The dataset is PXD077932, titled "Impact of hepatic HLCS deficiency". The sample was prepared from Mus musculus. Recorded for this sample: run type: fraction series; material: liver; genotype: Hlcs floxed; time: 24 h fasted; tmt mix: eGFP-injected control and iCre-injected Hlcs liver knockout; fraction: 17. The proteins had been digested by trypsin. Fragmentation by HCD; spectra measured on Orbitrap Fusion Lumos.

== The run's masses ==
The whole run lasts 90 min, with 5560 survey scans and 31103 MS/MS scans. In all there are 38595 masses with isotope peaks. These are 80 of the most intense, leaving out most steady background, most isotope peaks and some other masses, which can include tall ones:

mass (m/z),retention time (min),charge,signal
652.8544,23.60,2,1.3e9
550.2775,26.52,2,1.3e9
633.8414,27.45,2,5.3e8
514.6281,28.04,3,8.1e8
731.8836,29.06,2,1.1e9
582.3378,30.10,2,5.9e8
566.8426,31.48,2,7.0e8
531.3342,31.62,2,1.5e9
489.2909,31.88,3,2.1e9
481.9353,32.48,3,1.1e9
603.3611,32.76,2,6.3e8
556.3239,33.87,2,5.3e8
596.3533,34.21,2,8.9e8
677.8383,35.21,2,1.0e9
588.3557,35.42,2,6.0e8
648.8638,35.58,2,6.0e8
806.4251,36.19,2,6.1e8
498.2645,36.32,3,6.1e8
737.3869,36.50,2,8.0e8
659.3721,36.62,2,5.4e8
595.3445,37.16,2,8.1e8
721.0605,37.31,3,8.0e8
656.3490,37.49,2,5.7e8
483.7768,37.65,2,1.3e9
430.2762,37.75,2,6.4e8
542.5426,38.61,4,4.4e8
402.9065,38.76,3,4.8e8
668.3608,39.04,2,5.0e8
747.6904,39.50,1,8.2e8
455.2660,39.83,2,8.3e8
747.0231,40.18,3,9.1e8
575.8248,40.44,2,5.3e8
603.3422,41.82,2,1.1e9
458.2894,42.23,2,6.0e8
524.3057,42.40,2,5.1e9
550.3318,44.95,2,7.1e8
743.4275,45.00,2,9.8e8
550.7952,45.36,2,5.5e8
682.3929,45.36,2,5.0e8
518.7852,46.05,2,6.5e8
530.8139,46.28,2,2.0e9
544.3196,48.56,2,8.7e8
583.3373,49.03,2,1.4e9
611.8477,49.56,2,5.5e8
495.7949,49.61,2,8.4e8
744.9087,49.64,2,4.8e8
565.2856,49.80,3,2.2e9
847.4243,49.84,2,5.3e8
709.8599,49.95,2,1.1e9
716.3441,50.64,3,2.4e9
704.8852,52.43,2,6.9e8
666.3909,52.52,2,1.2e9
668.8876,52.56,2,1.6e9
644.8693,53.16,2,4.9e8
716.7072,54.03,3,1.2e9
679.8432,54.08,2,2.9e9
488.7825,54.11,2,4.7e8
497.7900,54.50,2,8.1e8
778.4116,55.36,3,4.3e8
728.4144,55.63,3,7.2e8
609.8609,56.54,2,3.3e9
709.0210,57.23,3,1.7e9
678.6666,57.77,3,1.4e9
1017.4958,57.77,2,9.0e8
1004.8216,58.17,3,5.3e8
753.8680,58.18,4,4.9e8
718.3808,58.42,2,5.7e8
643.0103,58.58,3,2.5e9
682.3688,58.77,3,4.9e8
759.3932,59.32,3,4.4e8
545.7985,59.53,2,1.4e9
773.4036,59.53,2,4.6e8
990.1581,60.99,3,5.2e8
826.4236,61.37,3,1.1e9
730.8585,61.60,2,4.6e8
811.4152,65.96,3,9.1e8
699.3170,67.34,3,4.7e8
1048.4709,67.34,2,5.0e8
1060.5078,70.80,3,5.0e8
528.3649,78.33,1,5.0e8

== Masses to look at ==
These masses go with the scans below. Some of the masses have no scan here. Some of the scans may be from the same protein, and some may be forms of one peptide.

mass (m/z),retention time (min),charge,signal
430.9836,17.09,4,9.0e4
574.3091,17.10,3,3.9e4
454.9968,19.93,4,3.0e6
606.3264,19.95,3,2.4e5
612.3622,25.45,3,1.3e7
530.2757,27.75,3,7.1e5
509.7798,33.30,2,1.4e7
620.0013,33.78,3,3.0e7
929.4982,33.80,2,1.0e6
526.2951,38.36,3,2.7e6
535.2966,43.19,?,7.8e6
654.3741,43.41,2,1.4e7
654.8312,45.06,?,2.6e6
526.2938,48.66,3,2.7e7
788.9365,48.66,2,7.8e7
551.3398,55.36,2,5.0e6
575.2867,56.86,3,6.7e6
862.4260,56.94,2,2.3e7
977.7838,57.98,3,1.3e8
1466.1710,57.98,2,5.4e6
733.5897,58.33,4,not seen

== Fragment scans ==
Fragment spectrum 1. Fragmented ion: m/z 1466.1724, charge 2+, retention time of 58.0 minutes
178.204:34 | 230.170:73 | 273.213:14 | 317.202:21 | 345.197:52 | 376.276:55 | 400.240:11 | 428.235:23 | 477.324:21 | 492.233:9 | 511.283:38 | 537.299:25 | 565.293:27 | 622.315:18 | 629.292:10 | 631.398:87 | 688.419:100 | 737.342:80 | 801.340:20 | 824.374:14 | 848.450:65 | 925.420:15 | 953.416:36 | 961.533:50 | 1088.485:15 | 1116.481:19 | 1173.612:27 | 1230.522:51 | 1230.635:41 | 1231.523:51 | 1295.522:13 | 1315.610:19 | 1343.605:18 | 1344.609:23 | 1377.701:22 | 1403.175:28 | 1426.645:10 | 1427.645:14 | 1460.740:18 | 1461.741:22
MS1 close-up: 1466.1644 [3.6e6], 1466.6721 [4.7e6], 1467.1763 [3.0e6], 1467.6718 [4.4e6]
Fragment matches: y1+ +K(tmt) at 376.276, y2+ +T at 477.324, y4+ +PG at 631.398, y5+ +G at 688.419, y6+ +C(cam) at 848.450, y7+ +I at 961.533, y9+ +PD at 1173.612, y10+ +G at 1230.635, y11+ +F at 1377.701, b1+ +(tmt)-D at 345.197, b2+ +M(ox) at 492.233, b3+ +H at 629.292, b5+ +GD at 801.340, y12-CH4SO+ at 1460.740, b2-CH4SO+ at 428.235, b3-CH4SO+ at 565.293, b4-CH4SO+ at 622.315, b5-CH4SO+ at 737.342, b6-CH4SO+ at 824.374, b7-CH4SO+ at 953.416, b8-CH4SO+ at 1116.481, b9-CH4SO+ at 1230.522, b10-CH4SO+ at 1343.605, a1+ at 317.202, intact tag at 230.170, b9-CH4SO+ iso1 at 1231.523, b10-CH4SO+ iso1 at 1344.609, y12-CH4SO+ iso1 at 1461.741
Likeliest peptide: (tmt)-DM(ox)HGDSEYNIM(ox)FGPDIC(cam)GPGTK(tmt) (99%)
Protein: Calreticulin (Calr, P14211)

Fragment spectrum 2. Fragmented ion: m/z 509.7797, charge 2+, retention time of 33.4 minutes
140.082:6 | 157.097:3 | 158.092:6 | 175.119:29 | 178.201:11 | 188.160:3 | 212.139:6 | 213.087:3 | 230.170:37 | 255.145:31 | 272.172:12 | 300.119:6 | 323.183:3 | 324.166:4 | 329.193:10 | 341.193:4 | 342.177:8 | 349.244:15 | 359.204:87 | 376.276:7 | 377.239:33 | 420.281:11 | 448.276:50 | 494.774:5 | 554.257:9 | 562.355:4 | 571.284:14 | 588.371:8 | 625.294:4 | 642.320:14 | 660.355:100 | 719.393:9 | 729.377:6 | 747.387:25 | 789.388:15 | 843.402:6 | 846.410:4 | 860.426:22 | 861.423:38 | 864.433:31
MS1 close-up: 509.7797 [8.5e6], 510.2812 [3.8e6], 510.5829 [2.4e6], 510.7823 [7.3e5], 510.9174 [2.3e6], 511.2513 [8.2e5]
Fragment matches: y1+ +R at 175.119, y2+ +P at 272.172, y3+ +S at 359.204, y5+ +PD at 571.284, y6+ +A at 642.320, b1+ +(tmt)-F at 377.239, b2+ +A at 448.276, b4+ +PD at 660.355, b5+ +S at 747.387, y1-NH3+ at 158.092, y2-NH3+ at 255.145, y3-H2O+ at 341.193, y3-NH3+ at 342.177, y5-NH3+ at 554.257, y6-NH3+ at 625.294, b5-H2O+ at 729.377, a1+ at 349.244, a2+ at 420.281, a5+ at 719.393, int PD at 213.087, int PDS at 300.119, intact tag at 230.170
Likeliest peptide: (tmt)-FAPDSPR (99%)
Protein: Cytochrome P450 4A10 (Cyp4a10, O88833)

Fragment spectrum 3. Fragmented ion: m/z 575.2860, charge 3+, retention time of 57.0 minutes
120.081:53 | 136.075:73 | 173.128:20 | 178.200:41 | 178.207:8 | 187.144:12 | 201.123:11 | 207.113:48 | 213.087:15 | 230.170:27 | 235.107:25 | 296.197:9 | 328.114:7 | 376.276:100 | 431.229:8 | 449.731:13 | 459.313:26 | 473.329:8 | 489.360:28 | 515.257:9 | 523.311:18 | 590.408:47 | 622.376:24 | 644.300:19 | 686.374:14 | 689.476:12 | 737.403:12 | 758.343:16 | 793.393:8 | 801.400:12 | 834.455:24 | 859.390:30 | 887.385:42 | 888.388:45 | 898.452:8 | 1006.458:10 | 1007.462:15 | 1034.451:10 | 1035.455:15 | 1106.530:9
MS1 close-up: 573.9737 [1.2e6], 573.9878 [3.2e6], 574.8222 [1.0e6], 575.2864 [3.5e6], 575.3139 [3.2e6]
Fragment matches: y1+ +K(tmt) at 376.276, y2+ +M(ox) at 523.311, y3+ +Y at 686.374, y4+ +D at 801.400, y5+ +P at 898.452, y5++ at 449.731, b2+ +AY at 235.107, y2-CH4SO+ at 459.313, y3-CH4SO+ at 622.376, y4-CH4SO+ at 737.403, y5-CH4SO+ at 834.455, b4-H2O+ at 431.229, a2+ at 207.113, int DPD at 328.114, Y immonium at 136.075, intact tag at 230.170
Likeliest peptide: AYLTVYDPDYM(ox)K(tmt) (99%)
Protein: Cytochrome P450 4A10 (Cyp4a10, O88833)

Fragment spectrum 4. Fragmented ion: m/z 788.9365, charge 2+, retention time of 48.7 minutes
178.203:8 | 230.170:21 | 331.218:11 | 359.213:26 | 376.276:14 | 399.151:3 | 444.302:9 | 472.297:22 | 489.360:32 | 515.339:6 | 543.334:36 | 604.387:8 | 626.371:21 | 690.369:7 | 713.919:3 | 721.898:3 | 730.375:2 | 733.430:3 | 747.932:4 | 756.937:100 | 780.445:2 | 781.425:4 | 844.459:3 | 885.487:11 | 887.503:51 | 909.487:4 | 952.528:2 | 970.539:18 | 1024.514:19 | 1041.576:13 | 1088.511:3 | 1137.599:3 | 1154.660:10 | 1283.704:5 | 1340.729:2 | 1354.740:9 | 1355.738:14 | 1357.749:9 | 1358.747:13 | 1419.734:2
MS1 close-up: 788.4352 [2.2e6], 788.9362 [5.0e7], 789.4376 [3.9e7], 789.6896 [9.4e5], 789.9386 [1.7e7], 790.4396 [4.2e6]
Fragment matches: y1+ +K(tmt) at 376.276, y2+ +L at 489.360, y3+ +D at 604.387, y4+ +E at 733.430, y6+ +PG at 887.503, b1+ +(tmt)-E at 359.213, b2+ +L at 472.297, b3+ +A at 543.334, b4+ +M(ox) at 690.369, b8+ at 1088.511, y7-CH4SO+ at 970.539, y8-CH4SO+ at 1041.576, y9-CH4SO+ at 1154.660, b4-CH4SO+ at 626.371, b6-CH4SO+ at 780.445, b7-CH4SO+ at 909.487, b8-CH4SO+ at 1024.514, b9-CH4SO+ at 1137.599, a1+ at 331.218, a2+ at 444.302, a3+ at 515.339, prec-CH4SO++ at 756.937, int PGED at 399.151, intact tag at 230.170
Likeliest peptide: (tmt)-ELAM(ox)PGEDLK(tmt) (99%)
Protein: Elongation factor Tu, mitochondrial (Tufm, Q8BFR5)

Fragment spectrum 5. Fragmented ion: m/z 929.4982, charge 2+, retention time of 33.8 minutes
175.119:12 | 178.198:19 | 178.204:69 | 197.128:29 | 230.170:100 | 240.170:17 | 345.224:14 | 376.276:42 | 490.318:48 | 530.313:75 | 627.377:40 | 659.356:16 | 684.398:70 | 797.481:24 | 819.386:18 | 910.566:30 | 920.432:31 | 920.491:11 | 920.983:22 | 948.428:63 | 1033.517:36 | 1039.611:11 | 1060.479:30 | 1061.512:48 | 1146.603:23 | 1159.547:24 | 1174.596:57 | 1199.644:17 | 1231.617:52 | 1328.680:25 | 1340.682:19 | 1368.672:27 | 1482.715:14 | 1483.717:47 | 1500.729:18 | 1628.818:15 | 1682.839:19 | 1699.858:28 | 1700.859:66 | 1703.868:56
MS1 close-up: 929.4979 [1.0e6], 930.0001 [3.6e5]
Fragment matches: y1+ +K(tmt) at 376.276, y2+ +N at 490.318, y3+ +H at 627.377, y4+ +G at 684.398, y5+ +L at 797.481, y6+ +L at 910.566, y7+ +E at 1039.611, y8+ +C(cam) at 1199.644, y9+ +E at 1328.680, y11+ +GD at 1500.729, b3+ +(tmt)-KGD at 530.313, b4+ +E at 659.356, b5+ +C(cam) at 819.386, b6+ +E at 948.428, b7+ +L at 1061.512, b8+ +L at 1174.596, b9+ +G at 1231.617, b10+ +H at 1368.672, b11+ +N at 1482.715, a6+ at 920.432, a7+ at 1033.517, a8+ at 1146.603, a10+ at 1340.682, prec-H2O++ at 920.491, prec-NH3++ at 920.983, intact tag at 230.170
Likeliest peptide: (tmt)-KGDEC(cam)ELLGHNK(tmt) (80%) / K(tmt)GDEC(cam)ELLGHNK(tmt) (15%)
Localization is not certain.
Protein: Elongation factor Tu, mitochondrial (Tufm, Q8BFR5)

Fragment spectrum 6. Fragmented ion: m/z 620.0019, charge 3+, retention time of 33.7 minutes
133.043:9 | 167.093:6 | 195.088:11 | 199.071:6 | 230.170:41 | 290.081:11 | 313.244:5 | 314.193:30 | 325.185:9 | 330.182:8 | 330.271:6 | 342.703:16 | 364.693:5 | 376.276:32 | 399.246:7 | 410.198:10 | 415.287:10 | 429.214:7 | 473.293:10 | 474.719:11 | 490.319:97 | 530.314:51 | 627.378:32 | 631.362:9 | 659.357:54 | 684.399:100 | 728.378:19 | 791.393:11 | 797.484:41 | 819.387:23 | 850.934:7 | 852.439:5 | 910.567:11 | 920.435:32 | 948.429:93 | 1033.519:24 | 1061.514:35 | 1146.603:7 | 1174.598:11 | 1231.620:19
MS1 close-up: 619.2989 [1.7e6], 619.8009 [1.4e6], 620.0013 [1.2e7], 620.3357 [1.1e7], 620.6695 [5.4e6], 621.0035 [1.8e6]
Fragment matches: y1+ +K(tmt) at 376.276, y2+ +N at 490.319, y3+ +H at 627.378, y3++ at 314.193, y4+ +G at 684.399, y4++ at 342.703, y5+ +L at 797.484, y5++ at 399.246, y6+ +L at 910.567, b2+ +K(tmt)G at 415.287, b3+ +D at 530.314, b4+ +E at 659.357, b4++ at 330.182, b5+ +C(cam) at 819.387, b5++ at 410.198, b6+ +E at 948.429, b6++ at 474.719, b7+ +L at 1061.514, b8+ +L at 1174.598, b9+ +G at 1231.620, y2-NH3+ at 473.293, a1+ at 330.271, a4+ at 631.362, a5+ at 791.393, a6+ at 920.435, a7+ at 1033.519, a8+ at 1146.603, int GH-CO at 167.093, int GH at 195.088, int EC(cam) at 290.081, C(cam) immonium at 133.043, intact tag at 230.170
Likeliest peptide: K(tmt)GDEC(cam)ELLGHNK(tmt) (50%) / (tmt)-KGDEC(cam)ELLGHNK(tmt) (50%)
Localization is not certain.
Protein: Elongation factor Tu, mitochondrial (Tufm, Q8BFR5)

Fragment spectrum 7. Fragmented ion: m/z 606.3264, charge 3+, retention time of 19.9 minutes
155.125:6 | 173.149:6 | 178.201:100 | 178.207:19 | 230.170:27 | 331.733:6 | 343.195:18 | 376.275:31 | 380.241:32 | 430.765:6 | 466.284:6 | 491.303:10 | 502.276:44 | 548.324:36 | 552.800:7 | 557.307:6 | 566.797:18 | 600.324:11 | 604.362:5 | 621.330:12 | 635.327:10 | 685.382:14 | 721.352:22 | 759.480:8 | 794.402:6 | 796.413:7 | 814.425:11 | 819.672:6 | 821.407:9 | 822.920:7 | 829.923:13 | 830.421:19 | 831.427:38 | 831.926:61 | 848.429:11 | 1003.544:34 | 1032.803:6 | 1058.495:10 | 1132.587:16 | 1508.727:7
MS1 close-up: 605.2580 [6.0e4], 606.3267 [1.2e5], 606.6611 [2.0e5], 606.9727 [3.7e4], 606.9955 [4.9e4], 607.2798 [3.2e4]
Fragment matches: y1+ +K(tmt) at 376.275, y2+ +D at 491.303, y3+ +G at 548.324, y4+ +H at 685.382, y4++ at 343.195, y5+ +E at 814.425, y7+ +ED at 1058.495, b3+ +(tmt)-K(tmt)GD at 759.480, b3++ at 380.241, b5+ +ED at 1003.544, b5++ at 502.276, b6+ +E at 1132.587, b6++ at 566.797, b7++ +H at 635.327, b9++ +GD at 721.352, y5-H2O+ at 796.413, prec-H2O+++ at 600.324, intact tag at 230.170
Likeliest peptide: (tmt)-K(tmt)GDEDEHGDK(tmt) (99%)
Protein: Probable ATP-dependent RNA helicase DDX23 (Ddx23, D3Z0M9)

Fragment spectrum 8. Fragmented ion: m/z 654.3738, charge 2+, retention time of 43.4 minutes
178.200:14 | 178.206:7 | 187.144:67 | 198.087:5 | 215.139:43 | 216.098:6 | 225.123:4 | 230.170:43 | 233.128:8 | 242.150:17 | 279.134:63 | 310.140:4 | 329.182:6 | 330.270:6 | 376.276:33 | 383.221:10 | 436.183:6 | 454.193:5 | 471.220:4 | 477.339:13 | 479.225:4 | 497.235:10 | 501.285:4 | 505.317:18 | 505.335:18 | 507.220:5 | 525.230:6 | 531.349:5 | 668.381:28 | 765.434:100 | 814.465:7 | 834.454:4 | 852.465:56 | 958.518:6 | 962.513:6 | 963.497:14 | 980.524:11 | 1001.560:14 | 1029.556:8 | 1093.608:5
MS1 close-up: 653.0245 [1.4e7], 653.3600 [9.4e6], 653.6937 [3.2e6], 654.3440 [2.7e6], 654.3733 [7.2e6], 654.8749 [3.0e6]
Fragment matches: y1+ +K(tmt) at 376.276, y2+ +E at 505.317, y3+ +Y at 668.381, y4+ +P at 765.434, y4++ at 383.221, y5+ +S at 852.465, y6+ +Q at 980.524, y7+ +I at 1093.608, b2+ +TI at 215.139, y5-H2O+ at 834.454, y6-H2O+ at 962.513, y6-NH3+ at 963.497, a2+ at 187.144, int QS-H2O at 198.087, int QS at 216.098, int IQ at 242.150, int IQS at 329.182, intact tag at 230.170
Likeliest peptide: TIIQSPYEK(tmt) (99%)
Protein: Beta-1-syntrophin (Sntb1, Q99L88)

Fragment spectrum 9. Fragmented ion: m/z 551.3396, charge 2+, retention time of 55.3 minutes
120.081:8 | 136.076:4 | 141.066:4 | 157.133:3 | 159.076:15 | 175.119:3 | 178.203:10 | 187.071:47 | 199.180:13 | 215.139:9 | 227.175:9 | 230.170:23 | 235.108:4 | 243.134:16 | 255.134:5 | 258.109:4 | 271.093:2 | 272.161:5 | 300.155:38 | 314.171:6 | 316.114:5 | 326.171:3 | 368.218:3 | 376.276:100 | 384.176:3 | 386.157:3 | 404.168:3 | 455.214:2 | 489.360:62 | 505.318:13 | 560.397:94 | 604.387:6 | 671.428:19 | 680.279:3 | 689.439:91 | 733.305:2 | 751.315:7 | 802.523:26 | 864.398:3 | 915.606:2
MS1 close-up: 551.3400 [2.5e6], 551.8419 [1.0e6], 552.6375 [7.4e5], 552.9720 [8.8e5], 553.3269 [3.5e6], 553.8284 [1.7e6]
Fragment matches: y1+ +K(tmt) at 376.276, y2+ +I at 489.360, y3+ +A at 560.397, y4+ +E at 689.439, y5+ +L at 802.523, y6+ +L at 915.606, b2+ +GE at 187.071, b3+ +L at 300.155, y4-H2O+ at 671.428, a2+ at 159.076, a3+ at 272.161, int LL-CO at 199.180, int EL-CO at 215.139, int LL at 227.175, int EL at 243.134, int LEA at 314.171, intact tag at 230.170
Likeliest peptide: GELLEAIK(tmt) (99%)
Protein: Superoxide dismutase [Mn], mitochondrial (Sod2, P09671)

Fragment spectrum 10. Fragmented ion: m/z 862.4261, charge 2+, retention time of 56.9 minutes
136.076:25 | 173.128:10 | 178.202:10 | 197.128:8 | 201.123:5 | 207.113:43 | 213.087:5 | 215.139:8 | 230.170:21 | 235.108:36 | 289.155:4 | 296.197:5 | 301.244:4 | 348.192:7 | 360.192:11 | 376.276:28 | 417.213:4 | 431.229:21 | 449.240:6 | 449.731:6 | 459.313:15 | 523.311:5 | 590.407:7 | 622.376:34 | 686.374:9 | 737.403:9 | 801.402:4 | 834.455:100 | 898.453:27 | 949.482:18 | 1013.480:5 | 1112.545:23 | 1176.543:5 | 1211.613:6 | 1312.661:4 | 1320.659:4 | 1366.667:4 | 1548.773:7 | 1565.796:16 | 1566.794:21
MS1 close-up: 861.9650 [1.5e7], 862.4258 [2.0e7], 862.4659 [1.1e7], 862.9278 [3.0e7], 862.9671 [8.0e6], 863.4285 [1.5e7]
Same neutral mass as scan 3, in a different charge state and at about the same time. Recurring here: scan 3's b2+, y1+, y2+, y3+, y4+ and y5+.
Fragment matches: y1+ +K(tmt) at 376.276, y2+ +M(ox) at 523.311, y3+ +Y at 686.374, y4+ +D at 801.402, y5+ +P at 898.453, y6+ +D at 1013.480, y7+ +Y at 1176.543, b2+ +AY at 235.108, b3+ +L at 348.192, b4+ +T at 449.240, y2-CH4SO+ at 459.313, y3-CH4SO+ at 622.376, y4-CH4SO+ at 737.403, y5-CH4SO+ at 834.455, y6-CH4SO+ at 949.482, y7-CH4SO+ at 1112.545, y8-CH4SO+ at 1211.613, y9-CH4SO+ at 1312.661, b4-H2O+ at 431.229, a2+ at 207.113, Y immonium at 136.076, intact tag at 230.170
Likeliest peptide: AYLTVYDPDYM(ox)K(tmt) (99%)
Protein: Cytochrome P450 4A10 (Cyp4a10, O88833)

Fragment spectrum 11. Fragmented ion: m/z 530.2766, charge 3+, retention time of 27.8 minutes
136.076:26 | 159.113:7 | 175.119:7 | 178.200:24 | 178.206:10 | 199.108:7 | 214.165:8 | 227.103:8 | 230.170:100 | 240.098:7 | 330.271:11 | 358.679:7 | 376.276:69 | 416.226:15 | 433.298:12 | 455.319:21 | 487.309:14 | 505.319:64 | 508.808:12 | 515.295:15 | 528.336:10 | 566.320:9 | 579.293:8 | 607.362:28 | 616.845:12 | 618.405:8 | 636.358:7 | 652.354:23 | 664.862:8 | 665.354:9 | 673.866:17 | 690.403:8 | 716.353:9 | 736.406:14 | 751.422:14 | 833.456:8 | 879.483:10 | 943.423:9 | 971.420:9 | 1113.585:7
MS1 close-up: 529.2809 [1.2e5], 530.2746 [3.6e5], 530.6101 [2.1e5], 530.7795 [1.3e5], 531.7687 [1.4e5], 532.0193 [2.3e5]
Fragment matches: y1+ +K(tmt) at 376.276, y2+ +E at 505.319, y3+ +I at 618.405, y6++ +RNQ at 508.808, y7++ +D at 566.320, y8++ +T at 616.845, y9++ +N at 673.866, b8+ at 971.420, y2-H2O+ at 487.309, y9-H2O++ at 664.862, y9-NH3++ at 665.354, a8+ at 943.423, intact tag at 230.170
Likeliest peptide: (ac)-AENTDRNQIEK(tmt) (99%)
Protein: tRNA pseudouridine(38/39) synthase (Pus3, Q9JI38)

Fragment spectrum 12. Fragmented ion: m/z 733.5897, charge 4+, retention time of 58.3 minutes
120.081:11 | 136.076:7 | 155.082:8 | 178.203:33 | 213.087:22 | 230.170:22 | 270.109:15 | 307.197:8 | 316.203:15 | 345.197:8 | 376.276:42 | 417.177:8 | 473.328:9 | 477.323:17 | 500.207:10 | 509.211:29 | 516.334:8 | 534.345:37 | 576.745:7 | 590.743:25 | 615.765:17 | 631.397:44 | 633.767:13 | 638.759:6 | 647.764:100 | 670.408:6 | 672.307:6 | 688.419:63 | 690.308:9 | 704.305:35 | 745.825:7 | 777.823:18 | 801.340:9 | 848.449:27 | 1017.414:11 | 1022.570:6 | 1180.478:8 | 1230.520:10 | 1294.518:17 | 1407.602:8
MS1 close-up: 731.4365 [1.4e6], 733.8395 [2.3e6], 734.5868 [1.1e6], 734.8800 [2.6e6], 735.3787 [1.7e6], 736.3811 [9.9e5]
The same neutral mass as scan 1, in a different charge state and at about the same time. Shared peaks include scan 1's b1+, b5+, y1+, y2+, y4+, y5+ and y6+.
Fragment matches: y1+ +K(tmt) at 376.276, y2+ +T at 477.323, y3+ +G at 534.345, y4+ +P at 631.397, y4++ at 316.203, y5+ +G at 688.419, y6+ +C(cam) at 848.449, b1+ +(tmt)-D at 345.197, b5+ at 801.340, b7+ +SE at 1017.414, b7++ at 509.211, b8+ +Y at 1180.478, b8++ at 590.743, b9+ +N at 1294.518, b9++ at 647.764, b10+ +I at 1407.602, b10++ at 704.305, b11++ +M(ox) at 777.823, y3-H2O+ at 516.334, y4-H2O++ at 307.197, y5-H2O+ at 670.408, b7-H2O++ at 500.207, b9-CH4SO+ at 1230.520, b9-H2O++ at 638.759, int GP at 155.082, int PD at 213.087, int GPD at 270.109, int FGPD at 417.177, F immonium at 120.081, Y immonium at 136.076, intact tag at 230.170
Likeliest peptide: (tmt)-DM(ox)HGDSEYNIM(ox)FGPDIC(cam)GPGTK(tmt) (99%)
Protein: Calreticulin (Calr, P14211)

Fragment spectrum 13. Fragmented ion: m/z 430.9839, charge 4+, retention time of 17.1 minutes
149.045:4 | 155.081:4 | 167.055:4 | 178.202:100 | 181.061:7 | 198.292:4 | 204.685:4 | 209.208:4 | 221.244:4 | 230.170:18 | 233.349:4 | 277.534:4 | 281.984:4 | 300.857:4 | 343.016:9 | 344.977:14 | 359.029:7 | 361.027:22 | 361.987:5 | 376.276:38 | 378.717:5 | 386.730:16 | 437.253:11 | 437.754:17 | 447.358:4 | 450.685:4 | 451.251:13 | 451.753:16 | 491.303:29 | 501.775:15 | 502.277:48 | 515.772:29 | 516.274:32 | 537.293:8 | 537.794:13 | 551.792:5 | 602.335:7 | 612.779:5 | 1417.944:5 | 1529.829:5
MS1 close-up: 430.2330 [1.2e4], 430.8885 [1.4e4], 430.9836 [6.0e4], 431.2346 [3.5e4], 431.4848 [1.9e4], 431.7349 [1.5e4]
Fragment matches: y1+ +K(tmt) at 376.276, y2+ +D at 491.303, b4++ at 386.730, b5++ +E at 451.251, b6++ +E at 515.772, y3-H2O+ at 602.335, intact tag at 230.170, b6++ iso1 at 516.274
Likeliest peptide: RK(tmt)EEEEAEDK(tmt) (99%)
Protein: Calreticulin (Calr, P14211)

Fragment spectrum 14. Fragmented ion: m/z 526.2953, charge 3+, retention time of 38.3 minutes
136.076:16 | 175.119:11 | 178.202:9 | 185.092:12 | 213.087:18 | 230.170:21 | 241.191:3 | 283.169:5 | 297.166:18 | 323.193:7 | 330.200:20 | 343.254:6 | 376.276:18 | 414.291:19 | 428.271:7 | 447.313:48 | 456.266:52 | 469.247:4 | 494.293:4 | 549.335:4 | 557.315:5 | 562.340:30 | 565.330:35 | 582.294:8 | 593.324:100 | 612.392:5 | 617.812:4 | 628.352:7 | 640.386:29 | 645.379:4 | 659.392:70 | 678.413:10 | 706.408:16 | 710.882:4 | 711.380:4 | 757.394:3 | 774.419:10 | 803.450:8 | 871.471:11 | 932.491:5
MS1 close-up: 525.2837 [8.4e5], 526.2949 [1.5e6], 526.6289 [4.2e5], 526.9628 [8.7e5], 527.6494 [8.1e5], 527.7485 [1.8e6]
Fragment matches: y1+ +K(tmt) at 376.276, y2+ +A at 447.313, y3+ +D at 562.340, y4+ +P at 659.392, y4++ at 330.200, y5+ +D at 774.419, y6+ +P at 871.471, b2+ +(tmt)-PE at 456.266, b3+ +H at 593.324, b3++ at 297.166, b4+ +I at 706.408, y5-NH3+ at 757.394, a2+ at 428.271, a3+ at 565.330, a4+ at 678.413, int PD-CO at 185.092, int PD at 213.087, intact tag at 230.170
Likeliest peptide: (tmt)-PEHIPDPDAK(tmt) (99%)
Protein: Calreticulin (Calr, P14211)

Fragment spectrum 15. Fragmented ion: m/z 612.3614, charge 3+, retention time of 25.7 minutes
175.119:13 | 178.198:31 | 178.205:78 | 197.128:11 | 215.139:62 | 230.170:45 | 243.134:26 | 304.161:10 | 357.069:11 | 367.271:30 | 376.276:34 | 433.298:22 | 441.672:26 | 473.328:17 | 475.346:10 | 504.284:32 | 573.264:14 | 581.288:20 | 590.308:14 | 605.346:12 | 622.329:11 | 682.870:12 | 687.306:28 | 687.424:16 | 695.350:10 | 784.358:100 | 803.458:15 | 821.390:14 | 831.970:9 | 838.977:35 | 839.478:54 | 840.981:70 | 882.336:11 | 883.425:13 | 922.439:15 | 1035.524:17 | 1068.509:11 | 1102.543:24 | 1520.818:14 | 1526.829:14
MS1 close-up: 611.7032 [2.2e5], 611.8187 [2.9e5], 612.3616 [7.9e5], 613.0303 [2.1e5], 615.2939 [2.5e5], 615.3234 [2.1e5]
Fragment matches: y1+ +K(tmt) at 376.276, y2++ +K(tmt) at 367.271, y7++ at 682.870, b7+ at 1102.543, intact tag at 230.170
Likeliest peptide: LK(tmt)EEEEDK(tmt)K(tmt) (45%) / something else (55%)
Protein: Calreticulin (Calr, P14211), if the peptide is right

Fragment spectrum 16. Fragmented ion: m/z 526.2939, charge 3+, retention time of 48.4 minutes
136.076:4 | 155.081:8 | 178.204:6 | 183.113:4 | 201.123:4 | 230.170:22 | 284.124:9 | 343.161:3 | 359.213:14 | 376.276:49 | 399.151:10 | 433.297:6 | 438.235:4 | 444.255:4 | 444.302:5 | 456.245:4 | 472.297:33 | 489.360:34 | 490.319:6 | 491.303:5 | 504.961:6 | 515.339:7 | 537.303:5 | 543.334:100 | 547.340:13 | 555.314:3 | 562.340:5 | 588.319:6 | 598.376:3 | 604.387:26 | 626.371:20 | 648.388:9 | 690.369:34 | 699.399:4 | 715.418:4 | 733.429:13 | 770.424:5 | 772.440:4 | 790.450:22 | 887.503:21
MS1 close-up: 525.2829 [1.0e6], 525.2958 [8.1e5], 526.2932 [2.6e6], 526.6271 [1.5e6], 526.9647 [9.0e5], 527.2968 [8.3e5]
The same neutral mass as scan 4, at another charge and at about the same time. Recurring here: scan 4's b2+, b3+, b4+, y1+, y2+, y3+, y4+ and y6+.
Fragment matches: y1+ +K(tmt) at 376.276, y2+ +L at 489.360, y3+ +D at 604.387, y4+ +E at 733.429, y5+ +G at 790.450, y6+ +P at 887.503, y6++ at 444.255, b1+ +(tmt)-E at 359.213, b2+ +L at 472.297, b3+ +A at 543.334, b4+ +M(ox) at 690.369, y4-H2O+ at 715.418, y5-H2O+ at 772.440, b4-CH4SO+ at 626.371, a2+ at 444.302, a3+ at 515.339, prec-CH4SO+++ at 504.961, int PG at 155.081, int PGE at 284.124, int PGED at 399.151, intact tag at 230.170
Likeliest peptide: (tmt)-ELAM(ox)PGEDLK(tmt) (99%)
Protein: Elongation factor Tu, mitochondrial (Tufm, Q8BFR5)

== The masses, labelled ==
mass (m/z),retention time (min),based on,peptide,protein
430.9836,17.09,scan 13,RK(tmt)EEEEAEDK(tmt),Calr
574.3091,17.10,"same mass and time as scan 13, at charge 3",RK(tmt)EEEEAEDK(tmt),Calr
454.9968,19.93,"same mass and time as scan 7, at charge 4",(tmt)-K(tmt)GDEDEHGDK(tmt),Ddx23
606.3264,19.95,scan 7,(tmt)-K(tmt)GDEDEHGDK(tmt),Ddx23
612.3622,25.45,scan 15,LK(tmt)EEEEDK(tmt)K(tmt) (only a guess),"Calr, if the peptide is right"
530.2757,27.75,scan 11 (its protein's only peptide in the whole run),(ac)-AENTDRNQIEK(tmt),Pus3 (rests on one peptide)
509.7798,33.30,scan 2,(tmt)-FAPDSPR,Cyp4a10
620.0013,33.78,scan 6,K(tmt)GDEC(cam)ELLGHNK(tmt) (site uncertain),Tufm
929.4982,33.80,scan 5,(tmt)-KGDEC(cam)ELLGHNK(tmt) (site uncertain),Tufm
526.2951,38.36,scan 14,(tmt)-PEHIPDPDAK(tmt),Calr
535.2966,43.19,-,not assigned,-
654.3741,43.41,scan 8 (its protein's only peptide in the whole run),TIIQSPYEK(tmt),Sntb1 (rests on one peptide)
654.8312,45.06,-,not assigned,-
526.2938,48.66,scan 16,(tmt)-ELAM(ox)PGEDLK(tmt),Tufm
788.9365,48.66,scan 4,(tmt)-ELAM(ox)PGEDLK(tmt),Tufm
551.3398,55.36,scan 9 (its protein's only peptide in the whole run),GELLEAIK(tmt),Sod2 (rests on one peptide)
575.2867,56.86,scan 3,AYLTVYDPDYM(ox)K(tmt),Cyp4a10
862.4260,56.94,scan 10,AYLTVYDPDYM(ox)K(tmt),Cyp4a10
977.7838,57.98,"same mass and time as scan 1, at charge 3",(tmt)-DM(ox)HGDSEYNIM(ox)FGPDIC(cam)GPGTK(tmt),Calr
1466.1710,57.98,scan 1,(tmt)-DM(ox)HGDSEYNIM(ox)FGPDIC(cam)GPGTK(tmt),Calr
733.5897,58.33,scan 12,(tmt)-DM(ox)HGDSEYNIM(ox)FGPDIC(cam)GPGTK(tmt),Calr

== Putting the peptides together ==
- Scans 1, 12, 13 and 14: 3 peptides of Calreticulin (Calr, P14211). These scans cover residues 121-142, 239-248 and 376-385 of its 416 residues. Scan 15 may belong here too.
- Scans 2, 3 and 10: 2 peptides of Cytochrome P450 4A10 (Cyp4a10, O88833). These scans cover residues 94-105 and 435-441 of its 509 residues.
- Scans 4, 5, 6 and 16: 2 peptides of Elongation factor Tu, mitochondrial (Tufm, Q8BFR5). These scans cover residues 286-297 and 396-405 of its 452 residues.